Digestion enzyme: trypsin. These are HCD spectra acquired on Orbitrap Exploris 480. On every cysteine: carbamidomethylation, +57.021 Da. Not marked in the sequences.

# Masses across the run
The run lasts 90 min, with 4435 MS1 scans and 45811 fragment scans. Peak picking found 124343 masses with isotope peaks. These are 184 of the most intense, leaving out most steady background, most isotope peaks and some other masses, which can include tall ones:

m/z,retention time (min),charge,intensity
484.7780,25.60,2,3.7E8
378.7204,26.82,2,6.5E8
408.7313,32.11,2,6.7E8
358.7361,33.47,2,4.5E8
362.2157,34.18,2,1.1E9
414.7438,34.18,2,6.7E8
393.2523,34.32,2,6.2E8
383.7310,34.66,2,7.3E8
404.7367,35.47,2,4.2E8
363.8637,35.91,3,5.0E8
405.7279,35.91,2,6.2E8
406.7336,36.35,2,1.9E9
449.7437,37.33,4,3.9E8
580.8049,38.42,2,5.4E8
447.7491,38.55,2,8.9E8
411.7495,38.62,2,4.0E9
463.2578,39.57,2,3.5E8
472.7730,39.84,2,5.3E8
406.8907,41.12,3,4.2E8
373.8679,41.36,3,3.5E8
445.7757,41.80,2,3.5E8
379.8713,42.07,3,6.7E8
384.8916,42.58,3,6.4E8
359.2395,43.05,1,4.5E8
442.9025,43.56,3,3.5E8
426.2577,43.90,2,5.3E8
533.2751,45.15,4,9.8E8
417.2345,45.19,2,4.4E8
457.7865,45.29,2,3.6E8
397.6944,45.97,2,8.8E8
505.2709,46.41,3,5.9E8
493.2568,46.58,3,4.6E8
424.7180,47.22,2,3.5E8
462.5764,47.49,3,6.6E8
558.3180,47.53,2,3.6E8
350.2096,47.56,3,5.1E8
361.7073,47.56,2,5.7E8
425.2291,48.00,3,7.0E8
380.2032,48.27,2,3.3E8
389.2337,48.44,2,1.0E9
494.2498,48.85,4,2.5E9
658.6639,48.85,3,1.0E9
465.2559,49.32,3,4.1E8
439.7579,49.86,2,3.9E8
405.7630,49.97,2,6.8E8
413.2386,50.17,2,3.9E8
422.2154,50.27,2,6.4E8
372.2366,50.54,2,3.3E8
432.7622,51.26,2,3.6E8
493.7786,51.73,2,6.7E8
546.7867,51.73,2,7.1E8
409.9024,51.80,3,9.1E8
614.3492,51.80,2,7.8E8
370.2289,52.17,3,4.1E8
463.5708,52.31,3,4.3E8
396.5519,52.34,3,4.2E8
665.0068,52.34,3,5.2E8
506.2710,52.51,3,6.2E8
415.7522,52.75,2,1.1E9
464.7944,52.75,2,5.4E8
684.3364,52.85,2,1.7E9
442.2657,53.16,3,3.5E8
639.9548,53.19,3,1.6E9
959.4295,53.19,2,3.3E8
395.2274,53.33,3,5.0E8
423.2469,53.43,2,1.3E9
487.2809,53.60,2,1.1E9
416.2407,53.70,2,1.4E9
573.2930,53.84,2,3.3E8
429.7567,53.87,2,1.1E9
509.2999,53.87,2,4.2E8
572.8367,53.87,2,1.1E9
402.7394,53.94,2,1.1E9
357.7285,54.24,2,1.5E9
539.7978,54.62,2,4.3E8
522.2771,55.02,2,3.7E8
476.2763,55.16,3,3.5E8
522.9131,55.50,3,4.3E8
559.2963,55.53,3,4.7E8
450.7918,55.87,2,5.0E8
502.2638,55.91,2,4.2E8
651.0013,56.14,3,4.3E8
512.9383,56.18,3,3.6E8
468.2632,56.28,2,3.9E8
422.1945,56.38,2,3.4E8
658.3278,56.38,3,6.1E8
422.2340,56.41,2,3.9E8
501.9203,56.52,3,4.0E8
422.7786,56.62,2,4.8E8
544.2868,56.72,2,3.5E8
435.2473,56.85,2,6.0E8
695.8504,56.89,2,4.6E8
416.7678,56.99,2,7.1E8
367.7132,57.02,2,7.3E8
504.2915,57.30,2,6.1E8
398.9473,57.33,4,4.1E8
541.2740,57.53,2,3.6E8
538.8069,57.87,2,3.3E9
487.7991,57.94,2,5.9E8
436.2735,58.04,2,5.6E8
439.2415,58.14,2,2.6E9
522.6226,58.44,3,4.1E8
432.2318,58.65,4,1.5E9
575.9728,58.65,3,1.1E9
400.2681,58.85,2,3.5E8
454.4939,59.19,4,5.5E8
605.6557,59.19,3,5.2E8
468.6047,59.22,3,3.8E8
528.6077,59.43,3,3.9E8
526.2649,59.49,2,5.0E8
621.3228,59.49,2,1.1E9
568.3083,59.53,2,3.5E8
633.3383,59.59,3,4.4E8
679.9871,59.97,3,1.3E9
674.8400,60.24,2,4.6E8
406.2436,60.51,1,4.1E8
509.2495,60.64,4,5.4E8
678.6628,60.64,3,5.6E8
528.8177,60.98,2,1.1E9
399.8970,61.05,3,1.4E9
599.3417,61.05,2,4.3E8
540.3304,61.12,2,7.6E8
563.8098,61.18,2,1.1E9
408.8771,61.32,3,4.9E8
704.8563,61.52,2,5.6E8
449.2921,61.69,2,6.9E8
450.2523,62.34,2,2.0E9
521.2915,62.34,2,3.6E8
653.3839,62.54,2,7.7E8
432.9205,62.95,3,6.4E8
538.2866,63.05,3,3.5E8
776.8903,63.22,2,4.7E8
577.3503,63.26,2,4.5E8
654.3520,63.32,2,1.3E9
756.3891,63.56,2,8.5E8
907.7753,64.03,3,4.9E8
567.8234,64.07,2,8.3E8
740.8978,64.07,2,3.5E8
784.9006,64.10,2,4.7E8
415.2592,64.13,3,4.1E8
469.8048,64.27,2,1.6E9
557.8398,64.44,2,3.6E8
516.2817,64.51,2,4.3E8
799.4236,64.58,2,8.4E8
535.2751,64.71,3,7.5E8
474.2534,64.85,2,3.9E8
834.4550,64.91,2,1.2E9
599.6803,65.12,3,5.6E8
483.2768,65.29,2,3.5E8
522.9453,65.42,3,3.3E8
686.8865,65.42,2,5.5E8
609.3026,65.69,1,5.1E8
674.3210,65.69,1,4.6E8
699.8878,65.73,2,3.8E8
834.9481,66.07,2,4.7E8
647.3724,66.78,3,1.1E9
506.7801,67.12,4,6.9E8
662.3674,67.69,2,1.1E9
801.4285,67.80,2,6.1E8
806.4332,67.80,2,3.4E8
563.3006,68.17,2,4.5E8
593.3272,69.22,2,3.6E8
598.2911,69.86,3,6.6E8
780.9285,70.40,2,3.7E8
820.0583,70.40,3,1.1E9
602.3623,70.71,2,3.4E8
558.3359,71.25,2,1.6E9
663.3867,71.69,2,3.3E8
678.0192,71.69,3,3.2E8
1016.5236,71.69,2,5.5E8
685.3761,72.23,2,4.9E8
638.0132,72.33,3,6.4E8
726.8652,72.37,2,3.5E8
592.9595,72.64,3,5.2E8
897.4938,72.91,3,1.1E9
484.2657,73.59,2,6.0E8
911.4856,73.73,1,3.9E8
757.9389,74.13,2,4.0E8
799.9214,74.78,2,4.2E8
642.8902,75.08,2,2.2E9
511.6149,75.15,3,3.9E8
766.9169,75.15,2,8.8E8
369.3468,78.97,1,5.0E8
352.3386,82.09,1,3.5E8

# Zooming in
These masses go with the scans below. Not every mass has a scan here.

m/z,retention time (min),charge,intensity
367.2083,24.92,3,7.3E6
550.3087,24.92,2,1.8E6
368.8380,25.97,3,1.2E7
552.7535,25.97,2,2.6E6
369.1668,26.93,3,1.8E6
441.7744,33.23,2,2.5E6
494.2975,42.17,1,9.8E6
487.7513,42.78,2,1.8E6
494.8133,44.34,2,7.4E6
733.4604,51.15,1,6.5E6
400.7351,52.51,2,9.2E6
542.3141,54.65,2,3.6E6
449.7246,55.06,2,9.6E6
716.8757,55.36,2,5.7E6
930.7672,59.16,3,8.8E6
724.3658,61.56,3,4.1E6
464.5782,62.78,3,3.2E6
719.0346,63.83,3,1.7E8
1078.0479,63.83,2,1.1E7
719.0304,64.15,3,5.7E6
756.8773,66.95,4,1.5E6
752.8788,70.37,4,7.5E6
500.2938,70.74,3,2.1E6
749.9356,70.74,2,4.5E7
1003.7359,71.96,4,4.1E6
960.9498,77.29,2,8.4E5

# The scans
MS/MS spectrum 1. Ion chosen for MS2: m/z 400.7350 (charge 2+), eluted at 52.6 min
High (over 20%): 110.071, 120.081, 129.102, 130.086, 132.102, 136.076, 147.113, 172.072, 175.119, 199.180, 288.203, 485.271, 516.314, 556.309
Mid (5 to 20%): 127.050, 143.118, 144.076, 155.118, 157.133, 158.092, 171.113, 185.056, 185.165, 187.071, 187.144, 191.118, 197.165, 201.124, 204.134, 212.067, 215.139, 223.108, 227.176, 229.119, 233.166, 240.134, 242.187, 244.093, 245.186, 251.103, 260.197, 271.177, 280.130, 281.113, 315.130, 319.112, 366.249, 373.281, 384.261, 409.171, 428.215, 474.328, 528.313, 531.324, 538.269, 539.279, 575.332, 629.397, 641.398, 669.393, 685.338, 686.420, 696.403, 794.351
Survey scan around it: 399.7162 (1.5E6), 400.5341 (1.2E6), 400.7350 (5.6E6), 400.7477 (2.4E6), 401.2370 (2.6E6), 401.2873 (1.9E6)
Peak identities: 175.119 y1, 288.203 y2, 516.314 y4, 629.397 y5, 686.420 y6, 172.072 b2, 158.092 y1-NH3, 271.177 y2-NH3, 384.261 y3-NH3, 669.393 y6-NH3, 144.076 a2
Candidates, best first: {"NGIDIIR": "85%"}

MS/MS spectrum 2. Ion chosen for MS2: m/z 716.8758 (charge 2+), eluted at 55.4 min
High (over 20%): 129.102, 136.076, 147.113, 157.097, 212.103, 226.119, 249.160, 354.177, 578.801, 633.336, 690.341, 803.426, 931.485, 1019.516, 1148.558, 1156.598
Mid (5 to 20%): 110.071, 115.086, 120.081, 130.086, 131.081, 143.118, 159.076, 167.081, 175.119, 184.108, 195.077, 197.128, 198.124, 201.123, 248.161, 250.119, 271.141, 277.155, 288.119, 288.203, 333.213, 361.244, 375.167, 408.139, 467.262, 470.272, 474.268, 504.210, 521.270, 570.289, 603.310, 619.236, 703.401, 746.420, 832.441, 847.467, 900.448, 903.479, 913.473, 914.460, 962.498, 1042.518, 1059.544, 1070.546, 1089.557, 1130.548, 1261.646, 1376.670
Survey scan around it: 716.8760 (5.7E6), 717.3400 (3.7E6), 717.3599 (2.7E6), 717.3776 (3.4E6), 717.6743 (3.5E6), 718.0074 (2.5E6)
Peak identities: 175.119 y1, 288.203 y2, 474.268 y4, 603.310 y5, 690.341 y6, 803.426 y7, 931.485 y8, 1059.544 y9, 1156.598 y10, 578.801 y10^2, 277.155 b2, 913.473 y8-H2O, 914.460 y8-NH3, 1042.518 y9-NH3, 521.270 y9-H2O^2, 570.289 y10-NH3^2, 249.160 a2, 198.124 int PQ-CO, 201.123 int LS, 226.119 int PQ, 354.177 int PQQ, 467.262 int LPQQ, 136.076 imm Y
Candidates, best first: {"YLPQQLSEGEIR": "99%"}

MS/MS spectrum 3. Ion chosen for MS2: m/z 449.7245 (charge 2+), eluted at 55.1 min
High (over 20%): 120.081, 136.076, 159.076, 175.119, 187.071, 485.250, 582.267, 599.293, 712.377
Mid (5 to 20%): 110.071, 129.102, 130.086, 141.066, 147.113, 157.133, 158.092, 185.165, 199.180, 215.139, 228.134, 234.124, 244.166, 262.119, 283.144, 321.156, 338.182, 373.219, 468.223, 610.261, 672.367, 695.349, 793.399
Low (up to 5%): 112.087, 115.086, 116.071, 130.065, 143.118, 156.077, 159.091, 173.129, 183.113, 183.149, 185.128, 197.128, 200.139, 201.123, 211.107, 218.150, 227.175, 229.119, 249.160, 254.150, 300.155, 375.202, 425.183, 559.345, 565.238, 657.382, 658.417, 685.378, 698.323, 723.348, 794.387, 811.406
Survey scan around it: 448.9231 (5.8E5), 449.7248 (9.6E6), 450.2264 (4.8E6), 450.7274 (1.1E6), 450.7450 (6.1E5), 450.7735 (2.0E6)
Peak identities: 175.119 y1, 338.182 y2, 485.250 y3, 599.293 y4, 712.377 y5, 187.071 b2, 300.155 b3, 158.092 y1-NH3, 321.156 y2-NH3, 468.223 y3-NH3, 582.267 y4-NH3, 695.349 y5-NH3, 159.076 a2, 157.133 int AL-CO, 185.128 int AL, 200.139 int LN-CO, 228.134 int LN, 234.124 int NF-CO, 262.119 int NF, 375.202 int LNF, 425.183 int NFY, 112.087 imm R-NH3, 120.081 imm F, 136.076 imm Y
Candidates, best first: {"DALNFYR": "99%"}

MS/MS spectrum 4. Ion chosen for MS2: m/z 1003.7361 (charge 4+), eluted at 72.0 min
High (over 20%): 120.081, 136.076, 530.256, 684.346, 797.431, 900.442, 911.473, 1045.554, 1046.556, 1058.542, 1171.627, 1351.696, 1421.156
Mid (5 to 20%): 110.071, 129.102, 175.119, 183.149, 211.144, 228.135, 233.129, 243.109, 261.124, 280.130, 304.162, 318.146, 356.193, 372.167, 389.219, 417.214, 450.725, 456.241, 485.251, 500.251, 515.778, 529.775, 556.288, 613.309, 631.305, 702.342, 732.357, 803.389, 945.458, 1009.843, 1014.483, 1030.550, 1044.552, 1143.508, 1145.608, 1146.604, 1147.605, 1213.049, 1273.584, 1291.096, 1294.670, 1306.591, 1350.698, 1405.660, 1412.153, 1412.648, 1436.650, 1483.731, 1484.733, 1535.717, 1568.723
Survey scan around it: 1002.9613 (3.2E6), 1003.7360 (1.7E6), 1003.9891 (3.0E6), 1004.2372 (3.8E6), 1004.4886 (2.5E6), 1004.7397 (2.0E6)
Peak identities: 175.119 y1, 304.162 y2, 530.256 y4, 631.305 y5, 702.342 y6, 803.389 y7, 900.442 y8, 450.725 y8^2, 1014.483 y9, 1306.591 y11, 1405.660 y12, 1568.723 y13, 1213.049 y20^2, 1291.096 y22^2, 1421.156 y24^2, 372.167 b3, 485.251 b4, 556.288 b5, 613.309 b6, 684.346 b7, 797.431 b8, 911.473 b9, 456.241 b9^2, 1058.542 b10, 529.775 b10^2, 1171.627 b11, 1412.153 y24-H2O^2, 1412.648 y24-NH3^2, 1030.550 a10, 183.149 int IP-CO, 211.144 int IP, 228.135 int IN, 233.129 int PY-CO, 261.124 int PY, 318.146 int PYG, 356.193 int GAIN, 417.214 int PYGV, 110.071 imm H, 120.081 imm F, 136.076 imm Y
Candidates, best first: {"FSHLAGAINFIPYGVTVDEFQHYVYENPTATPEER": "99%"}

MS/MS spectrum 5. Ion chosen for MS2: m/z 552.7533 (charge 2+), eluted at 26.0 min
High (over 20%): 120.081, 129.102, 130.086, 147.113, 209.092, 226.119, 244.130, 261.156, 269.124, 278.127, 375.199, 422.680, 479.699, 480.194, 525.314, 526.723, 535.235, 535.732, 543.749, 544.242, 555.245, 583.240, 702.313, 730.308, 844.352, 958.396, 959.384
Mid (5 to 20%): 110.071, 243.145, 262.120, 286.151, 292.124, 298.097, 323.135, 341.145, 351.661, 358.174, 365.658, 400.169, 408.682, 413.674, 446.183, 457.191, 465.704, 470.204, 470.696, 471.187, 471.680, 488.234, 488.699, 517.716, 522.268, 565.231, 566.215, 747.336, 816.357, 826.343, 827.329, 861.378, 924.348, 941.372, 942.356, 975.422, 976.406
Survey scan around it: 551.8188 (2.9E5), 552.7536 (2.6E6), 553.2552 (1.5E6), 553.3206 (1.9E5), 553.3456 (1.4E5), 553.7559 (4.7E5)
Peak identities: 147.113 y1, 261.156 y2, 375.199 y3, 522.268 y4, 488.234 y7^2, 286.151 b2, 446.183 b3, 583.240 b4, 292.124 b4^2, 730.308 b5, 365.658 b5^2, 844.352 b6, 422.680 b6^2, 958.396 b7, 479.699 b7^2, 129.102 y1-H2O, 130.086 y1-NH3, 243.145 y2-H2O, 244.130 y2-NH3, 358.174 y3-NH3, 269.124 b2-NH3, 565.231 b4-H2O, 566.215 b4-NH3, 826.343 b6-H2O, 827.329 b6-NH3, 413.674 b6-H2O^2, 941.372 b7-NH3, 470.696 b7-H2O^2, 471.187 b7-NH3^2, 555.245 a4, 702.313 a5, 816.357 a6, 543.749 parent-H2O^2, 544.242 parent-NH3^2, 262.120 int FN, 298.097 int CH, 110.071 imm H, 120.081 imm F
Candidates, best first: {"ERCHFNNK": "99%"}

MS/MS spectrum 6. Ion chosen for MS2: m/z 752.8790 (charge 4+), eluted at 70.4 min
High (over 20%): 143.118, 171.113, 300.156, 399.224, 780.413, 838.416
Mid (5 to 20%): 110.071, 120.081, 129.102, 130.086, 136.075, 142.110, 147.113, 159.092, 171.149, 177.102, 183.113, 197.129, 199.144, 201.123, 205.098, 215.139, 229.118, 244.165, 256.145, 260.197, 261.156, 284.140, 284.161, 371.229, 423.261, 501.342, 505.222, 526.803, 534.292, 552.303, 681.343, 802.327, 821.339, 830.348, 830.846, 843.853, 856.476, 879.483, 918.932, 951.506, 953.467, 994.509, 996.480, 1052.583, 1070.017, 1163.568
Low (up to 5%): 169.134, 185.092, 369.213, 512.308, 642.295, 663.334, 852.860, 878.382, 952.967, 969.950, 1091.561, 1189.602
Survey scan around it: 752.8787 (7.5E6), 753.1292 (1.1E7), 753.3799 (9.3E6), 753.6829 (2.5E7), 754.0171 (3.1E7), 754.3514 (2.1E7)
Peak identities: 642.295 y6, 838.416 y8, 951.506 y9, 1189.602 y11, 952.967 y18^2, 996.480 y19^2, 1070.017 y20^2, 199.144 b2, 369.213 b4-H2O, 171.149 a2, 110.071 imm H, 120.081 imm F, 159.092 imm W, 953.467 y18^2 13C
Candidates, best first: {"VVSTLSPWFSGMELGDIHTIPVSHGEGR": "90%"}

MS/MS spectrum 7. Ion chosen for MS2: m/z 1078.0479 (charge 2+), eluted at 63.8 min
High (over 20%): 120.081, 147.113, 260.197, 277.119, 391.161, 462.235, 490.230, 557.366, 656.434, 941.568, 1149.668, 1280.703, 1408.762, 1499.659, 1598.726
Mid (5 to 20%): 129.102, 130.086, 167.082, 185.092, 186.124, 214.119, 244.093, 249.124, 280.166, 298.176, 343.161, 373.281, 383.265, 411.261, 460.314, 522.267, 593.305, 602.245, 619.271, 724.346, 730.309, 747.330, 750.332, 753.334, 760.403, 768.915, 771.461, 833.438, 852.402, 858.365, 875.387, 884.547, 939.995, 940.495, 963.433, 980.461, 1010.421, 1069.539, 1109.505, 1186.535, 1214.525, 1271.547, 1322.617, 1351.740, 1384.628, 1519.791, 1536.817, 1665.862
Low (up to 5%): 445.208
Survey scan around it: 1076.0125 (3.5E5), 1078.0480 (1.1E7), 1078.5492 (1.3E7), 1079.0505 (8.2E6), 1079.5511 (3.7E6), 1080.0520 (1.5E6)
Peak identities: 147.113 y1, 260.197 y2, 373.281 y3, 460.314 y4, 557.366 y5, 656.434 y6, 771.461 y7, 884.547 y8, 941.568 y9, 1149.668 y11, 1280.703 y12, 1351.740 y13, 1408.762 y14, 1536.817 y15, 768.915 y15^2, 1665.862 y16, 833.438 y16^2, 939.995 y18^2, 277.119 b2, 391.161 b3, 490.230 b4, 619.271 b5, 747.330 b6, 875.387 b8, 1214.525 b11, 1271.547 b12, 1384.628 b13, 1499.659 b14, 750.332 b14^2, 1598.726 b15, 129.102 y1-H2O, 130.086 y1-NH3, 1519.791 y15-NH3, 760.403 y15-NH3^2, 602.245 b5-NH3, 730.309 b6-NH3, 858.365 b8-NH3, 249.124 a2, 462.235 a4, 1186.535 a11, 1069.539 parent-NH3^2, 167.082 int PS-H2O, 185.092 int PS, 186.124 int NV-CO, 214.119 int NV, 244.093 int EN, 280.166 int PSL-H2O, 298.176 int PSL, 343.161 int ENV, 411.261 int PSLI, 120.081 imm F, 940.495 y18^2 13C
Candidates, best first: {"FENVEQGAMAHGIDVPSLIK": "99%"}

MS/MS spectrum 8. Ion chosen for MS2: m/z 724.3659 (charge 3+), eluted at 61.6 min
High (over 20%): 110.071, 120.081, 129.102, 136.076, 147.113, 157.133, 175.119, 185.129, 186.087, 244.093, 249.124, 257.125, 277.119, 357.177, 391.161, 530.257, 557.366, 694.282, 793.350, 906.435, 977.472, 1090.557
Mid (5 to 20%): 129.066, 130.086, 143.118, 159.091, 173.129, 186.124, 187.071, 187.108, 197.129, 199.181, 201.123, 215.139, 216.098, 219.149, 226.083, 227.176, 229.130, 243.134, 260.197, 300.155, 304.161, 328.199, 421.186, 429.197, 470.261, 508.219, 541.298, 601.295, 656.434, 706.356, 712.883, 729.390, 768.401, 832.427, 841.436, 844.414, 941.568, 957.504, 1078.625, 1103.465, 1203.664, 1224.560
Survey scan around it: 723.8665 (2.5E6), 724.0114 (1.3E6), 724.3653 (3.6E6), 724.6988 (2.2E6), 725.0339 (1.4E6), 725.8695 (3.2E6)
Relative to scan 7, the neutral mass is about 15.99 Da heavier. The peaks in common include scan 7's b2, b3, y1, y2, y5, y6 and y9. Moved by the same mass, divided by the ion's charge: scan 7's y16^2 to 841.436.
Peak identities: 147.113 y1, 260.197 y2, 557.366 y5, 656.434 y6, 941.568 y9, 1078.625 y10, 712.883 y14^2, 841.436 y16^2, 277.119 b2, 391.161 b3, 129.102 y1-H2O, 130.086 y1-NH3, 768.401 y15-NH3^2, 832.427 y16-H2O^2, 249.124 a2, 257.125 int QGA, 357.177 int VEQ, 110.071 imm H, 120.081 imm F
Candidates, best first: {"FENVEQGAM(ox)AHGIDVPSLIK": "99%"}

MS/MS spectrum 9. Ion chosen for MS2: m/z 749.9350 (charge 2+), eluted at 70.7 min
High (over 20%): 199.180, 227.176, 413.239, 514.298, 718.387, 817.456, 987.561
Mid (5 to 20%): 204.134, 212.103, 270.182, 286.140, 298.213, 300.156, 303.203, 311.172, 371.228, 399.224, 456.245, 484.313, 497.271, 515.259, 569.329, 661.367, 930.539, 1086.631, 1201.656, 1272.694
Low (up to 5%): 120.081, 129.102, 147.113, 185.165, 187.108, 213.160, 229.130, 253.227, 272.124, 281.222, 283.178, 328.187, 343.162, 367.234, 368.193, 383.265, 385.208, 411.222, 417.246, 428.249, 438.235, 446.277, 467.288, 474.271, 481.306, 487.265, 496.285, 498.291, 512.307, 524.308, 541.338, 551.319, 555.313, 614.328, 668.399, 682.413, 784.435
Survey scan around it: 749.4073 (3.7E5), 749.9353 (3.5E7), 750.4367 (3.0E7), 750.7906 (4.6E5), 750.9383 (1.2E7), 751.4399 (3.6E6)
Peak identities: 147.113 y1, 204.134 y2, 303.203 y3, 417.246 y4, 514.298 y5, 661.367 y6, 718.387 y7, 817.456 y8, 930.539 y9, 987.561 y10, 1086.631 y11, 1201.656 y12, 1272.694 y13, 227.176 b2, 298.213 b3, 413.239 b4, 512.307 b5, 569.329 b6, 682.413 b7, 129.102 y1-H2O, 187.108 y2-NH3, 497.271 y5-NH3, 551.319 b6-H2O, 199.180 a2, 484.313 a5, 541.338 a6, 185.165 int LV-CO, 212.103 int PN, 213.160 int LV, 270.182 int VGL, 272.124 int DVG, 286.140 int ADV, 300.156 int LAD, 311.172 int PNV, 343.162 int ADVG, 368.193 int PNVG, 385.208 int DVGL, 399.224 int LADV, 120.081 imm F
Candidates, best first: {"LLADVGLVGFPNVGK": "99%"}

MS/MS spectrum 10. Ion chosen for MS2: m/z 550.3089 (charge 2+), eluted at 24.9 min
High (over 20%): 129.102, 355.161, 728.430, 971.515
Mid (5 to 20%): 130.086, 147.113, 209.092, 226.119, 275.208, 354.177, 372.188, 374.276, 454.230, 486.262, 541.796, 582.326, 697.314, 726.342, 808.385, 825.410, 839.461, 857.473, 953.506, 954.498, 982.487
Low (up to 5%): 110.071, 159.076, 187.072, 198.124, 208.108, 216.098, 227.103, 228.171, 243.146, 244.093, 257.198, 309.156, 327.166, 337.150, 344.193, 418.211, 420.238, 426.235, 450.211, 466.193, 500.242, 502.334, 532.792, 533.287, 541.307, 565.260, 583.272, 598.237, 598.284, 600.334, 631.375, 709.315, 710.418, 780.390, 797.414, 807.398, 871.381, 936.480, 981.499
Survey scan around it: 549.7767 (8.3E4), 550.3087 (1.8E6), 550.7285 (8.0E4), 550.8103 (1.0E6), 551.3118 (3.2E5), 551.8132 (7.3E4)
Peak identities: 147.113 y1, 275.208 y2, 374.276 y3, 502.334 y4, 631.375 y5, 728.430 y6, 857.473 y7, 971.515 y8, 486.262 y8^2, 243.146 b2, 372.188 b3, 598.284 b5, 726.342 b6, 825.410 b7, 953.506 b8, 129.102 y1-H2O, 130.086 y1-NH3, 257.198 y2-H2O, 710.418 y6-H2O, 839.461 y7-H2O, 420.238 y7-H2O^2, 954.498 y8-NH3, 226.119 b2-NH3, 354.177 b3-H2O, 355.161 b3-NH3, 709.315 b6-NH3, 807.398 b7-H2O, 808.385 b7-NH3, 936.480 b8-NH3, 344.193 a3, 797.414 a7, 541.307 parent-H2O^2, 541.796 parent-NH3^2, 209.092 int EP-H2O, 216.098 int NE-CO, 227.103 int EP, 228.171 int VK, 244.093 int NE, 454.230 int PEQV, 582.326 int PEQVK
Candidates, best first: {"KNEPEQVKK": "99%"}

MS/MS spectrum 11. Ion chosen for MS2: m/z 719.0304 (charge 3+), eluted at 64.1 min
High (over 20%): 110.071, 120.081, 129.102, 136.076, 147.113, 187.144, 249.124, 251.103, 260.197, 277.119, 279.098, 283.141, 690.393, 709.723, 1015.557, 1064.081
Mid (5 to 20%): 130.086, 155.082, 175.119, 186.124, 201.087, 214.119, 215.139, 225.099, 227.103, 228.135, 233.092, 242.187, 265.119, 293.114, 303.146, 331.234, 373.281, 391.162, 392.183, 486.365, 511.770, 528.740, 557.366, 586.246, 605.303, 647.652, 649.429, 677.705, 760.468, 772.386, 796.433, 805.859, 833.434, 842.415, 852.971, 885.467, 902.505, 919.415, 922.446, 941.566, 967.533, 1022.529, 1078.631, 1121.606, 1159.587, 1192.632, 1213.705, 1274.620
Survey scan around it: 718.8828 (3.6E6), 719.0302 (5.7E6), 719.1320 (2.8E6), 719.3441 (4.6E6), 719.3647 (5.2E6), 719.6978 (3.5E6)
The same neutral mass as scan 7, in a different charge state and at about the same time. Shared peaks include scan 7's b2, b3, y1, y2, y3, y5, y9 and y16^2.
Peak identities: 147.113 y1, 260.197 y2, 373.281 y3, 187.144 y3^2, 557.366 y5, 941.566 y9, 1078.631 y10, 833.434 y16^2, 277.119 b2, 391.162 b3, 129.102 y1-H2O, 130.086 y1-NH3, 242.187 y2-H2O, 249.124 a2, 110.071 imm H, 120.081 imm F
Candidates, best first: {"FENVEQGAMAHGIDVPSLIK": "90%"}

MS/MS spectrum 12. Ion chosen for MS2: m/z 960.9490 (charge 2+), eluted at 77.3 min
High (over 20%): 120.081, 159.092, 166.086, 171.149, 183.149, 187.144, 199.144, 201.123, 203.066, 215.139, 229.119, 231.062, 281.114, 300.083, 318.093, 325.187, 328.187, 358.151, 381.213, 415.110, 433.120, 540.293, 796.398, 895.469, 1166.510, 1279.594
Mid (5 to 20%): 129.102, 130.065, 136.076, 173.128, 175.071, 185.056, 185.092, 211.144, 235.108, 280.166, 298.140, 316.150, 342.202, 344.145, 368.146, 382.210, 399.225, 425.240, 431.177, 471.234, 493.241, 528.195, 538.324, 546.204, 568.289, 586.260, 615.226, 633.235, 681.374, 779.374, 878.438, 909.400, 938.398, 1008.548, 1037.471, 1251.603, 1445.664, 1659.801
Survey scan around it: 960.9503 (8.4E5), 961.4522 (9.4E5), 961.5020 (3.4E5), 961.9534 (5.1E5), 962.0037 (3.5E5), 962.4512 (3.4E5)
Peak identities: 166.086 y1, 281.114 y2, 368.146 y3, 199.144 b2, 328.187 b3, 425.240 b4, 538.324 b5, 895.469 b8, 1008.548 b9, 878.438 b8-NH3, 171.149 a2, 298.140 int LDS-H2O, 300.083 int DDS-H2O, 316.150 int LDS, 318.093 int DDS, 325.187 int PIN, 344.145 int IDD, 358.151 int NGW, 382.210 int PING, 431.177 int DSID, 433.120 int DDSD, 471.234 int INGW, 568.289 int PINGW, 681.374 int PINGWL, 120.081 imm F, 159.092 imm W
Candidates, best first: {"VVEPINGWLDSIDDSDF": "99%"}

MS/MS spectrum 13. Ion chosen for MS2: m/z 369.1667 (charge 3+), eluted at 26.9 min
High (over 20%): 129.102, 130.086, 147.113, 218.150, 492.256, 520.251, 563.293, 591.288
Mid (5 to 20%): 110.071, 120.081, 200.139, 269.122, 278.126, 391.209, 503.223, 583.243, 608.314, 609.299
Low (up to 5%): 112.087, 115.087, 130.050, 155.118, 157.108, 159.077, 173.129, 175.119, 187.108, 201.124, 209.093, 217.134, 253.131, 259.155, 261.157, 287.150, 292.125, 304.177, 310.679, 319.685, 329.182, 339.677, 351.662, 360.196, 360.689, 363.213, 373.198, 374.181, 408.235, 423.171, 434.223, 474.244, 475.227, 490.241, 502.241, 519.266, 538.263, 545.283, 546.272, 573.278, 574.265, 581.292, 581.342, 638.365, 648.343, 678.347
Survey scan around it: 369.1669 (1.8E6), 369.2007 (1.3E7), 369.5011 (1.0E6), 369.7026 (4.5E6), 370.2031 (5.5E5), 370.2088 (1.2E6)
Peak identities: none
Candidates, best first: not identified

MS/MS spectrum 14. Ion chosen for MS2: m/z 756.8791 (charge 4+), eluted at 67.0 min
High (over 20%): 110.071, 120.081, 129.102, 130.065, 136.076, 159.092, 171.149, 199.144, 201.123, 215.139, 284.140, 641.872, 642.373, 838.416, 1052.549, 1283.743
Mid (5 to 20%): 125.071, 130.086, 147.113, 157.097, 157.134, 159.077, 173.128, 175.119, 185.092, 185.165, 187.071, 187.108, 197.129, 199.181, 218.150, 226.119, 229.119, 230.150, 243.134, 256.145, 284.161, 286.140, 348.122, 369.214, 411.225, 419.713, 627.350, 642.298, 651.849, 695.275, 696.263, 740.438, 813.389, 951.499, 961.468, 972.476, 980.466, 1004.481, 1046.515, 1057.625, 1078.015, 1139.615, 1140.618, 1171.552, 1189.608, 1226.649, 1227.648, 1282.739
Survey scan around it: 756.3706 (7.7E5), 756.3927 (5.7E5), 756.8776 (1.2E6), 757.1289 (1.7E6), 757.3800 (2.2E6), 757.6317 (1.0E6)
Compared with scan 6, the neutral mass is about 16.00 Da heavier. Recurring here: scan 6's b2, y6, y8, y9 and y11. Shifted by that mass, divided by the ion's charge: that scan's y19^2 to 1004.481, y20^2 to 1078.015.
Peak identities: 175.119 y1, 642.298 y6, 838.416 y8, 419.713 y8^2, 951.499 y9, 1052.549 y10, 1189.608 y11, 651.849 y12^2, 1004.481 y19^2, 1078.015 y20^2, 813.389 y22^3, 199.144 b2, 972.476 y19-CH4SO^2, 369.214 b4-H2O, 171.149 a2, 284.161 int PVS, 286.140 int LGD, 110.071 imm H, 120.081 imm F, 159.092 imm W
Candidates, best first: {"VVSTLSPWFSGM(ox)ELGDIHTIPVSHGEGR": "90%"}

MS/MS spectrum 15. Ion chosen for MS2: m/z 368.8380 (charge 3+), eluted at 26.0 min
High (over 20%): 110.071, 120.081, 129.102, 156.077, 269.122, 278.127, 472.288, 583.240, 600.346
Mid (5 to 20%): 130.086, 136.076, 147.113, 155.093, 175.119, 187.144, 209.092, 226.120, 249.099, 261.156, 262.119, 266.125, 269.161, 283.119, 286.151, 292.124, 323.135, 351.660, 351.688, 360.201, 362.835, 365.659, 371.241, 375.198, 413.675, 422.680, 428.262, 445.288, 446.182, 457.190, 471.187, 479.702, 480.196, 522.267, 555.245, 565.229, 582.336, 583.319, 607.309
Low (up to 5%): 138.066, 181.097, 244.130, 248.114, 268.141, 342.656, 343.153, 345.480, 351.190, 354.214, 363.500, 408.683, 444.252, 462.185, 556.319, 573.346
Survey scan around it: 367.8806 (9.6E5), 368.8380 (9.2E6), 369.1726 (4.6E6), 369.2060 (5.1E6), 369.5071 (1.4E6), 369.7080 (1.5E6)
The same neutral mass as scan 5, in a different charge state and at about the same time. Recurring here: that scan's b4^2, b5^2, b6^2, b7^2, y1, y2, y3 and y4.
Peak identities: 147.113 y1, 261.156 y2, 375.198 y3, 522.267 y4, 286.151 b2, 446.182 b3, 583.240 b4, 292.124 b4^2, 365.659 b5^2, 422.680 b6^2, 479.702 b7^2, 129.102 y1-H2O, 130.086 y1-NH3, 244.130 y2-NH3, 268.141 b2-H2O, 269.122 b2-NH3, 565.229 b4-H2O, 283.119 b4-H2O^2, 413.675 b6-H2O^2, 471.187 b7-NH3^2, 555.245 a4, 362.835 parent-H2O^3, 262.119 int FN, 110.071 imm H, 120.081 imm F
Candidates, best first: {"ERCHFNNK": "99%"}

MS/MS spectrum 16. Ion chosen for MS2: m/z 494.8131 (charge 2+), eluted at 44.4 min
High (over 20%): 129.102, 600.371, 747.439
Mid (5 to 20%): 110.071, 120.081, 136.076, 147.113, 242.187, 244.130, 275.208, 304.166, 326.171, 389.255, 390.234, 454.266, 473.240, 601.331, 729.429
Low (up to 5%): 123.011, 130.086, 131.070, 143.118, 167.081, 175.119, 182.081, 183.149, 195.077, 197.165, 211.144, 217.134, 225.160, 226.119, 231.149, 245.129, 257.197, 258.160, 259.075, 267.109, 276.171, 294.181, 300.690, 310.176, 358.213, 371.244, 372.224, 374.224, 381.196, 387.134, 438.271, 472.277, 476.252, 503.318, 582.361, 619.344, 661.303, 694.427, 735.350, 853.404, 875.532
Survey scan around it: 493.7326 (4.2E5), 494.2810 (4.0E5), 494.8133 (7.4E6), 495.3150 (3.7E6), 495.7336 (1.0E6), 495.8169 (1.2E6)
Peak identities: 147.113 y1, 275.208 y2, 390.234 y3, 503.318 y4, 600.371 y5, 300.690 y5^2, 747.439 y6, 374.224 y6^2, 875.532 y7, 438.271 y7^2, 242.187 b2, 389.255 b3, 129.102 y1-H2O, 130.086 y1-NH3, 257.197 y2-H2O, 729.429 y6-H2O, 225.160 b2-NH3, 371.244 b3-H2O, 372.224 b3-NH3, 582.361 b5-NH3, 183.149 int PI-CO, 211.144 int PI, 217.134 int FP-CO, 244.130 int DK, 245.129 int FP, 276.171 int KF, 326.171 int PID, 358.213 int FPI, 454.266 int PIDK, 473.240 int FPID, 120.081 imm F
Candidates, best first: {"IKFPIDKK": "99%"}

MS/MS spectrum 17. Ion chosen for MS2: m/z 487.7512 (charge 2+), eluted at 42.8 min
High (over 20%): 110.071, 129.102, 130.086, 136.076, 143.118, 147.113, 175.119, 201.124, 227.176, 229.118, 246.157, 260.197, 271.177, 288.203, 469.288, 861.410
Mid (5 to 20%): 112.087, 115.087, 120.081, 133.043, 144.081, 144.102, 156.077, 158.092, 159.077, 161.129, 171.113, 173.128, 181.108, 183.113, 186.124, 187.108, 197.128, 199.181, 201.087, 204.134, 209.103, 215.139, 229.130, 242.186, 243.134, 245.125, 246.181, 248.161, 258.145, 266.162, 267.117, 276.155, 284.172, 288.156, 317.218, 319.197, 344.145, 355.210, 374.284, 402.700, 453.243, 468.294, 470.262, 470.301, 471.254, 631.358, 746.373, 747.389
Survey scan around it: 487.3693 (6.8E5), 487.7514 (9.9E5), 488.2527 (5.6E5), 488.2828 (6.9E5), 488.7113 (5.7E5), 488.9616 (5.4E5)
Peak identities: 147.113 y1, 284.172 y2, 355.210 y3, 468.294 y4, 631.358 y5, 861.410 y7, 229.118 b2, 344.145 b3, 129.102 y1-H2O, 130.086 y1-NH3, 266.162 y2-H2O, 201.124 a2, 110.071 imm H, 136.076 imm Y
Candidates, best first: {"LDDYLAHK": "99%"}

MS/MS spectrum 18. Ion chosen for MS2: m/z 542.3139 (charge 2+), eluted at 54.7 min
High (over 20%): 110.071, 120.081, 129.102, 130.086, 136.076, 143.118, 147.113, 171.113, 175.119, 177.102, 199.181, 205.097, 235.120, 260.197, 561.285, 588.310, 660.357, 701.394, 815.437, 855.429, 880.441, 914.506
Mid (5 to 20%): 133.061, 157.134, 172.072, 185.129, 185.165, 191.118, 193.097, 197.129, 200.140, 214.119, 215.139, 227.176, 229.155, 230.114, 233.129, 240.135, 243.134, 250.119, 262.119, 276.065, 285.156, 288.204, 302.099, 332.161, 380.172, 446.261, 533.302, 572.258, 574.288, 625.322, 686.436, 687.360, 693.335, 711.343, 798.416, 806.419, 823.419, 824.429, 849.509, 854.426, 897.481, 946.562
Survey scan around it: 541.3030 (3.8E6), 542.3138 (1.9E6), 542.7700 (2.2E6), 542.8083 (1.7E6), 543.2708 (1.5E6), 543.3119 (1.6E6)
Peak identities: 147.113 y1, 260.197 y2, 686.436 y6, 849.509 y7, 946.562 y8, 235.120 b2, 711.343 b6, 824.429 b7, 129.102 y1-H2O, 130.086 y1-NH3, 380.172 b3-H2O, 693.335 b6-H2O, 806.419 b7-H2O, 533.302 parent-H2O^2, 332.161 int PYA, 574.288 int PYAIE, 110.071 imm H, 136.076 imm Y
Candidates, best first: {"HPYAIEILK": "90%"}
Further peaks fit a co-eluting peptide: GFGYVDGELK/2 at m/z 542.77, with 205.097 b2, 262.119 b3, 446.261 y4, 561.285 y5, 660.357 y6, 823.419 y7, 880.441 y8

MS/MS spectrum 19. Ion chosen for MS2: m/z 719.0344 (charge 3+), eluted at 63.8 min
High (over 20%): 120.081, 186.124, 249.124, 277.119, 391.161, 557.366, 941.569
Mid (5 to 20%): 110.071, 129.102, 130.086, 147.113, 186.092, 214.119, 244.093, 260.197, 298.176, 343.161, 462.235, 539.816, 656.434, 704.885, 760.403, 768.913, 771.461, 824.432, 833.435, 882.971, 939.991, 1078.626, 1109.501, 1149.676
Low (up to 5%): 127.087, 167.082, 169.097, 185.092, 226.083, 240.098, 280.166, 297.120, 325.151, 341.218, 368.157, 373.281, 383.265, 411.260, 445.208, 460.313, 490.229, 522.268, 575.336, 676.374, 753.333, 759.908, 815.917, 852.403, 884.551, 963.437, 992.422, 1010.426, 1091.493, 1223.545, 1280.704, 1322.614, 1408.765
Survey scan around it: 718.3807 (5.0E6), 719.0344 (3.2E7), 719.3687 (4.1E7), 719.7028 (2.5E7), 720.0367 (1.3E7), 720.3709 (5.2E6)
Same neutral mass as scan 7, in a different charge state and at about the same time. Recurring here: that scan's y7, y8, y9, y12, y14, y15^2, y16^2 and y18^2.
Peak identities: 147.113 y1, 260.197 y2, 373.281 y3, 460.313 y4, 557.366 y5, 656.434 y6, 771.461 y7, 884.551 y8, 941.569 y9, 1078.626 y10, 539.816 y10^2, 575.336 y11^2, 1280.704 y12, 676.374 y13^2, 1408.765 y14, 704.885 y14^2, 768.913 y15^2, 833.435 y16^2, 882.971 y17^2, 939.991 y18^2, 277.119 b2, 391.161 b3, 490.229 b4, 129.102 y1-H2O, 130.086 y1-NH3, 759.908 y15-H2O^2, 760.403 y15-NH3^2, 824.432 y16-H2O^2, 249.124 a2, 462.235 a4, 167.082 int PS-H2O, 185.092 int PS, 186.124 int NV-CO, 214.119 int NV, 226.083 int EN-H2O, 244.093 int EN, 280.166 int PSL-H2O, 298.176 int PSL, 325.151 int ENV-H2O, 343.161 int ENV, 411.260 int PSLI, 110.071 imm H, 120.081 imm F
Candidates, best first: {"FENVEQGAMAHGIDVPSLIK": "99%"}

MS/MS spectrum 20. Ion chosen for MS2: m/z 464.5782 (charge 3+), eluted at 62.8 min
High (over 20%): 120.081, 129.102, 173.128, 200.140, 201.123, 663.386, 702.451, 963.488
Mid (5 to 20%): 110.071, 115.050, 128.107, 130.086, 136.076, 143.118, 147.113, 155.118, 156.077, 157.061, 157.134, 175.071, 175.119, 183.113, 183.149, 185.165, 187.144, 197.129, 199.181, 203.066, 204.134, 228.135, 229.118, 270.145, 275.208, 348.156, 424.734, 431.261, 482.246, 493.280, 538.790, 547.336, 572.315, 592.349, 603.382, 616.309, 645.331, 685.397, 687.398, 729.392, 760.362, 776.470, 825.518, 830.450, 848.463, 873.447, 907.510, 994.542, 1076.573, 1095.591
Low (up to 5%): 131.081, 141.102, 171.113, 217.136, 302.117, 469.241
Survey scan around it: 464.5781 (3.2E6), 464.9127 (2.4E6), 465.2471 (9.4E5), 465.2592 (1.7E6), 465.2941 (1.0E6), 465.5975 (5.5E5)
Peak identities: 147.113 y1, 204.134 y2, 572.315 y5, 685.397 y6, 848.463 y7, 424.734 y7^2, 963.488 y8, 482.246 y8^2, 1076.573 y9, 538.790 y9^2, 203.066 b2, 129.102 y1-H2O, 130.086 y1-NH3, 830.450 y7-H2O, 175.071 a2, 136.076 imm Y
Candidates, best first: {"SDILDYLRPDGK": "99%"}

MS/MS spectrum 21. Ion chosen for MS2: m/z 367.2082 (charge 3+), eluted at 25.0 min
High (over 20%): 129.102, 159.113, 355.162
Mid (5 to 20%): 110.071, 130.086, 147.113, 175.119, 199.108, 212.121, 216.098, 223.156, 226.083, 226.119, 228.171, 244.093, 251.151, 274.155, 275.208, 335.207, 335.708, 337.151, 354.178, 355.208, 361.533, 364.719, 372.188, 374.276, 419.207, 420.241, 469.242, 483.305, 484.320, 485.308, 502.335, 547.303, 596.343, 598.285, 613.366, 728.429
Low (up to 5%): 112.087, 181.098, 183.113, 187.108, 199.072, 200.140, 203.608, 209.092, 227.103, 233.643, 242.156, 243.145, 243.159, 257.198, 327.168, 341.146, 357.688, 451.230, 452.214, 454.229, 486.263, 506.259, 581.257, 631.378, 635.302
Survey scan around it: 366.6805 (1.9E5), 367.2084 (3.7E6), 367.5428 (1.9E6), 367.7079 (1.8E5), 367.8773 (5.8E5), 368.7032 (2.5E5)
The same neutral mass as scan 10, in a different charge state and at about the same time. Shared peaks include scan 10's b5, y1, y2, y3, y4, y5, y6 and y8^2.
Peak identities: 147.113 y1, 275.208 y2, 374.276 y3, 502.335 y4, 631.378 y5, 728.429 y6, 364.719 y6^2, 486.263 y8^2, 243.145 b2, 372.188 b3, 469.242 b4, 598.285 b5, 129.102 y1-H2O, 130.086 y1-NH3, 257.198 y2-H2O, 485.308 y4-NH3, 243.159 y4-NH3^2, 613.366 y5-H2O, 226.119 b2-NH3, 354.178 b3-H2O, 355.162 b3-NH3, 451.230 b4-H2O, 452.214 b4-NH3, 581.257 b5-NH3, 361.533 parent-NH3^3, 341.146 int NEP, 454.229 int PEQV
Candidates, best first: {"KNEPEQVKK": "99%"}

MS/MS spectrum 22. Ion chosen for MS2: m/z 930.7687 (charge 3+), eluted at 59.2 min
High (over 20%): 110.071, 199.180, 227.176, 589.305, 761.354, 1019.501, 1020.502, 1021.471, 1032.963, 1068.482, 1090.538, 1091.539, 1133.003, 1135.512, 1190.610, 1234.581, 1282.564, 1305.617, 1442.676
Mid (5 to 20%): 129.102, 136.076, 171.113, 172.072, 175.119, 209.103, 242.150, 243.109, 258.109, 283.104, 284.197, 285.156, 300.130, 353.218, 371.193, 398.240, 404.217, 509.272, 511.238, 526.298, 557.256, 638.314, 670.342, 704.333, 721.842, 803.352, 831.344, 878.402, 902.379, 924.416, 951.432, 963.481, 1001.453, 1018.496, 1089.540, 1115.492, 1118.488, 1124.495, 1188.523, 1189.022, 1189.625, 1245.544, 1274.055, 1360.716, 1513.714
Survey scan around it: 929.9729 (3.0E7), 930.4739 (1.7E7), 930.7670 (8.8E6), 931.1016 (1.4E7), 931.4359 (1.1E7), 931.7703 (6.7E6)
Peak identities: 175.119 y1, 589.305 y6, 704.333 y7, 761.354 y8, 924.416 y9, 1021.471 y10, 511.238 y10^2, 1135.512 y11, 1234.581 y12, 1305.617 y13, 1442.676 y14, 721.842 y14^2, 1513.714 y15, 951.432 y18^2, 1032.963 y19^2, 1068.482 y20^2, 1133.003 y21^2, 1282.564 y24^2, 227.176 b2, 284.197 b3, 398.240 b4, 526.298 b5, 1118.488 y11-NH3, 878.402 y17-NH3^2, 1124.495 y21-NH3^2, 1188.523 y22-NH3^2, 1245.544 y23-NH3^2, 1274.055 y24-NH3^2, 509.272 b5-NH3, 638.314 b6-NH3, 1001.453 b9-NH3, 199.180 a2, 171.113 int LG, 172.072 int GN, 209.103 int AH, 243.109 int NQ, 258.109 int QE, 285.156 int LGN, 300.130 int GNQ, 110.071 imm H, 136.076 imm Y, 1189.022 y22-NH3^2 13C
Candidates, best first: {"LLGNQEAYEQMAHAVNPYGDGQAASR": "99%"}

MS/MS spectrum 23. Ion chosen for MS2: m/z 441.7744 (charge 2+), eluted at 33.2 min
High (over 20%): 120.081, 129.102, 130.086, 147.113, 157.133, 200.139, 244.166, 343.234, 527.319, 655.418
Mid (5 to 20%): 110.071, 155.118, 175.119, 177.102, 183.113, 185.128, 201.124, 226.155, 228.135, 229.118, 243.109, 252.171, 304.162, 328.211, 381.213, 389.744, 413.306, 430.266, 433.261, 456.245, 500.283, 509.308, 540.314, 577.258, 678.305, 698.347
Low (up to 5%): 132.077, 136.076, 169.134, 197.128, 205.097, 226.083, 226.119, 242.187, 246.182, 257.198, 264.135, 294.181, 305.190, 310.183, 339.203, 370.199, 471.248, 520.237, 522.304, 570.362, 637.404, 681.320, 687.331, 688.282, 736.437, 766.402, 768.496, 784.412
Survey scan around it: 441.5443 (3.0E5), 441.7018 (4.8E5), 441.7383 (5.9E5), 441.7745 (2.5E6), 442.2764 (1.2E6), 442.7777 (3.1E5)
Peak identities: 147.113 y1, 246.182 y2, 343.234 y3, 430.266 y4, 527.319 y5, 655.418 y6, 328.211 y6^2, 768.496 y7, 228.135 b2, 540.314 b5, 736.437 b7, 129.102 y1-H2O, 130.086 y1-NH3, 509.308 y5-H2O, 637.404 y6-H2O, 339.203 b3-NH3, 522.304 b5-H2O, 310.183 b6-H2O^2, 200.139 a2, 433.261 parent-NH3^2, 169.134 int PV-CO, 197.128 int PV, 226.155 int KP, 242.187 int LK, 381.213 int PSPV
Candidates, best first: {"NLKPSPVK": "99%"}

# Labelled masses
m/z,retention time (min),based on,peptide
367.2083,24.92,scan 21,KNEPEQVKK
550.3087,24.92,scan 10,KNEPEQVKK
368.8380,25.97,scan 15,ERCHFNNK
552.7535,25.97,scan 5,ERCHFNNK
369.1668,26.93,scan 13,unlabelled
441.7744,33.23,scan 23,NLKPSPVK
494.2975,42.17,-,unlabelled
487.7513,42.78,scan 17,LDDYLAHK
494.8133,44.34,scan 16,IKFPIDKK
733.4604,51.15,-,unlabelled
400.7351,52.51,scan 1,NGIDIIR
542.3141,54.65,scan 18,HPYAIEILK
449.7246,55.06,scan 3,DALNFYR
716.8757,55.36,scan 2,YLPQQLSEGEIR
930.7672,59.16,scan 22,LLGNQEAYEQMAHAVNPYGDGQAASR
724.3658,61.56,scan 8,FENVEQGAM(ox)AHGIDVPSLIK
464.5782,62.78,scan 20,SDILDYLRPDGK
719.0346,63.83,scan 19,FENVEQGAMAHGIDVPSLIK
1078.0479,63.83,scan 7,FENVEQGAMAHGIDVPSLIK
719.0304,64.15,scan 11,FENVEQGAMAHGIDVPSLIK
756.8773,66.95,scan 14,VVSTLSPWFSGM(ox)ELGDIHTIPVSHGEGR
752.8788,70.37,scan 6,VVSTLSPWFSGMELGDIHTIPVSHGEGR
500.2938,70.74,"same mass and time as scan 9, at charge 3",LLADVGLVGFPNVGK
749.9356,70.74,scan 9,LLADVGLVGFPNVGK
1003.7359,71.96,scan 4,FSHLAGAINFIPYGVTVDEFQHYVYENPTATPEER
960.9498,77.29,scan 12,VVEPINGWLDSIDDSDF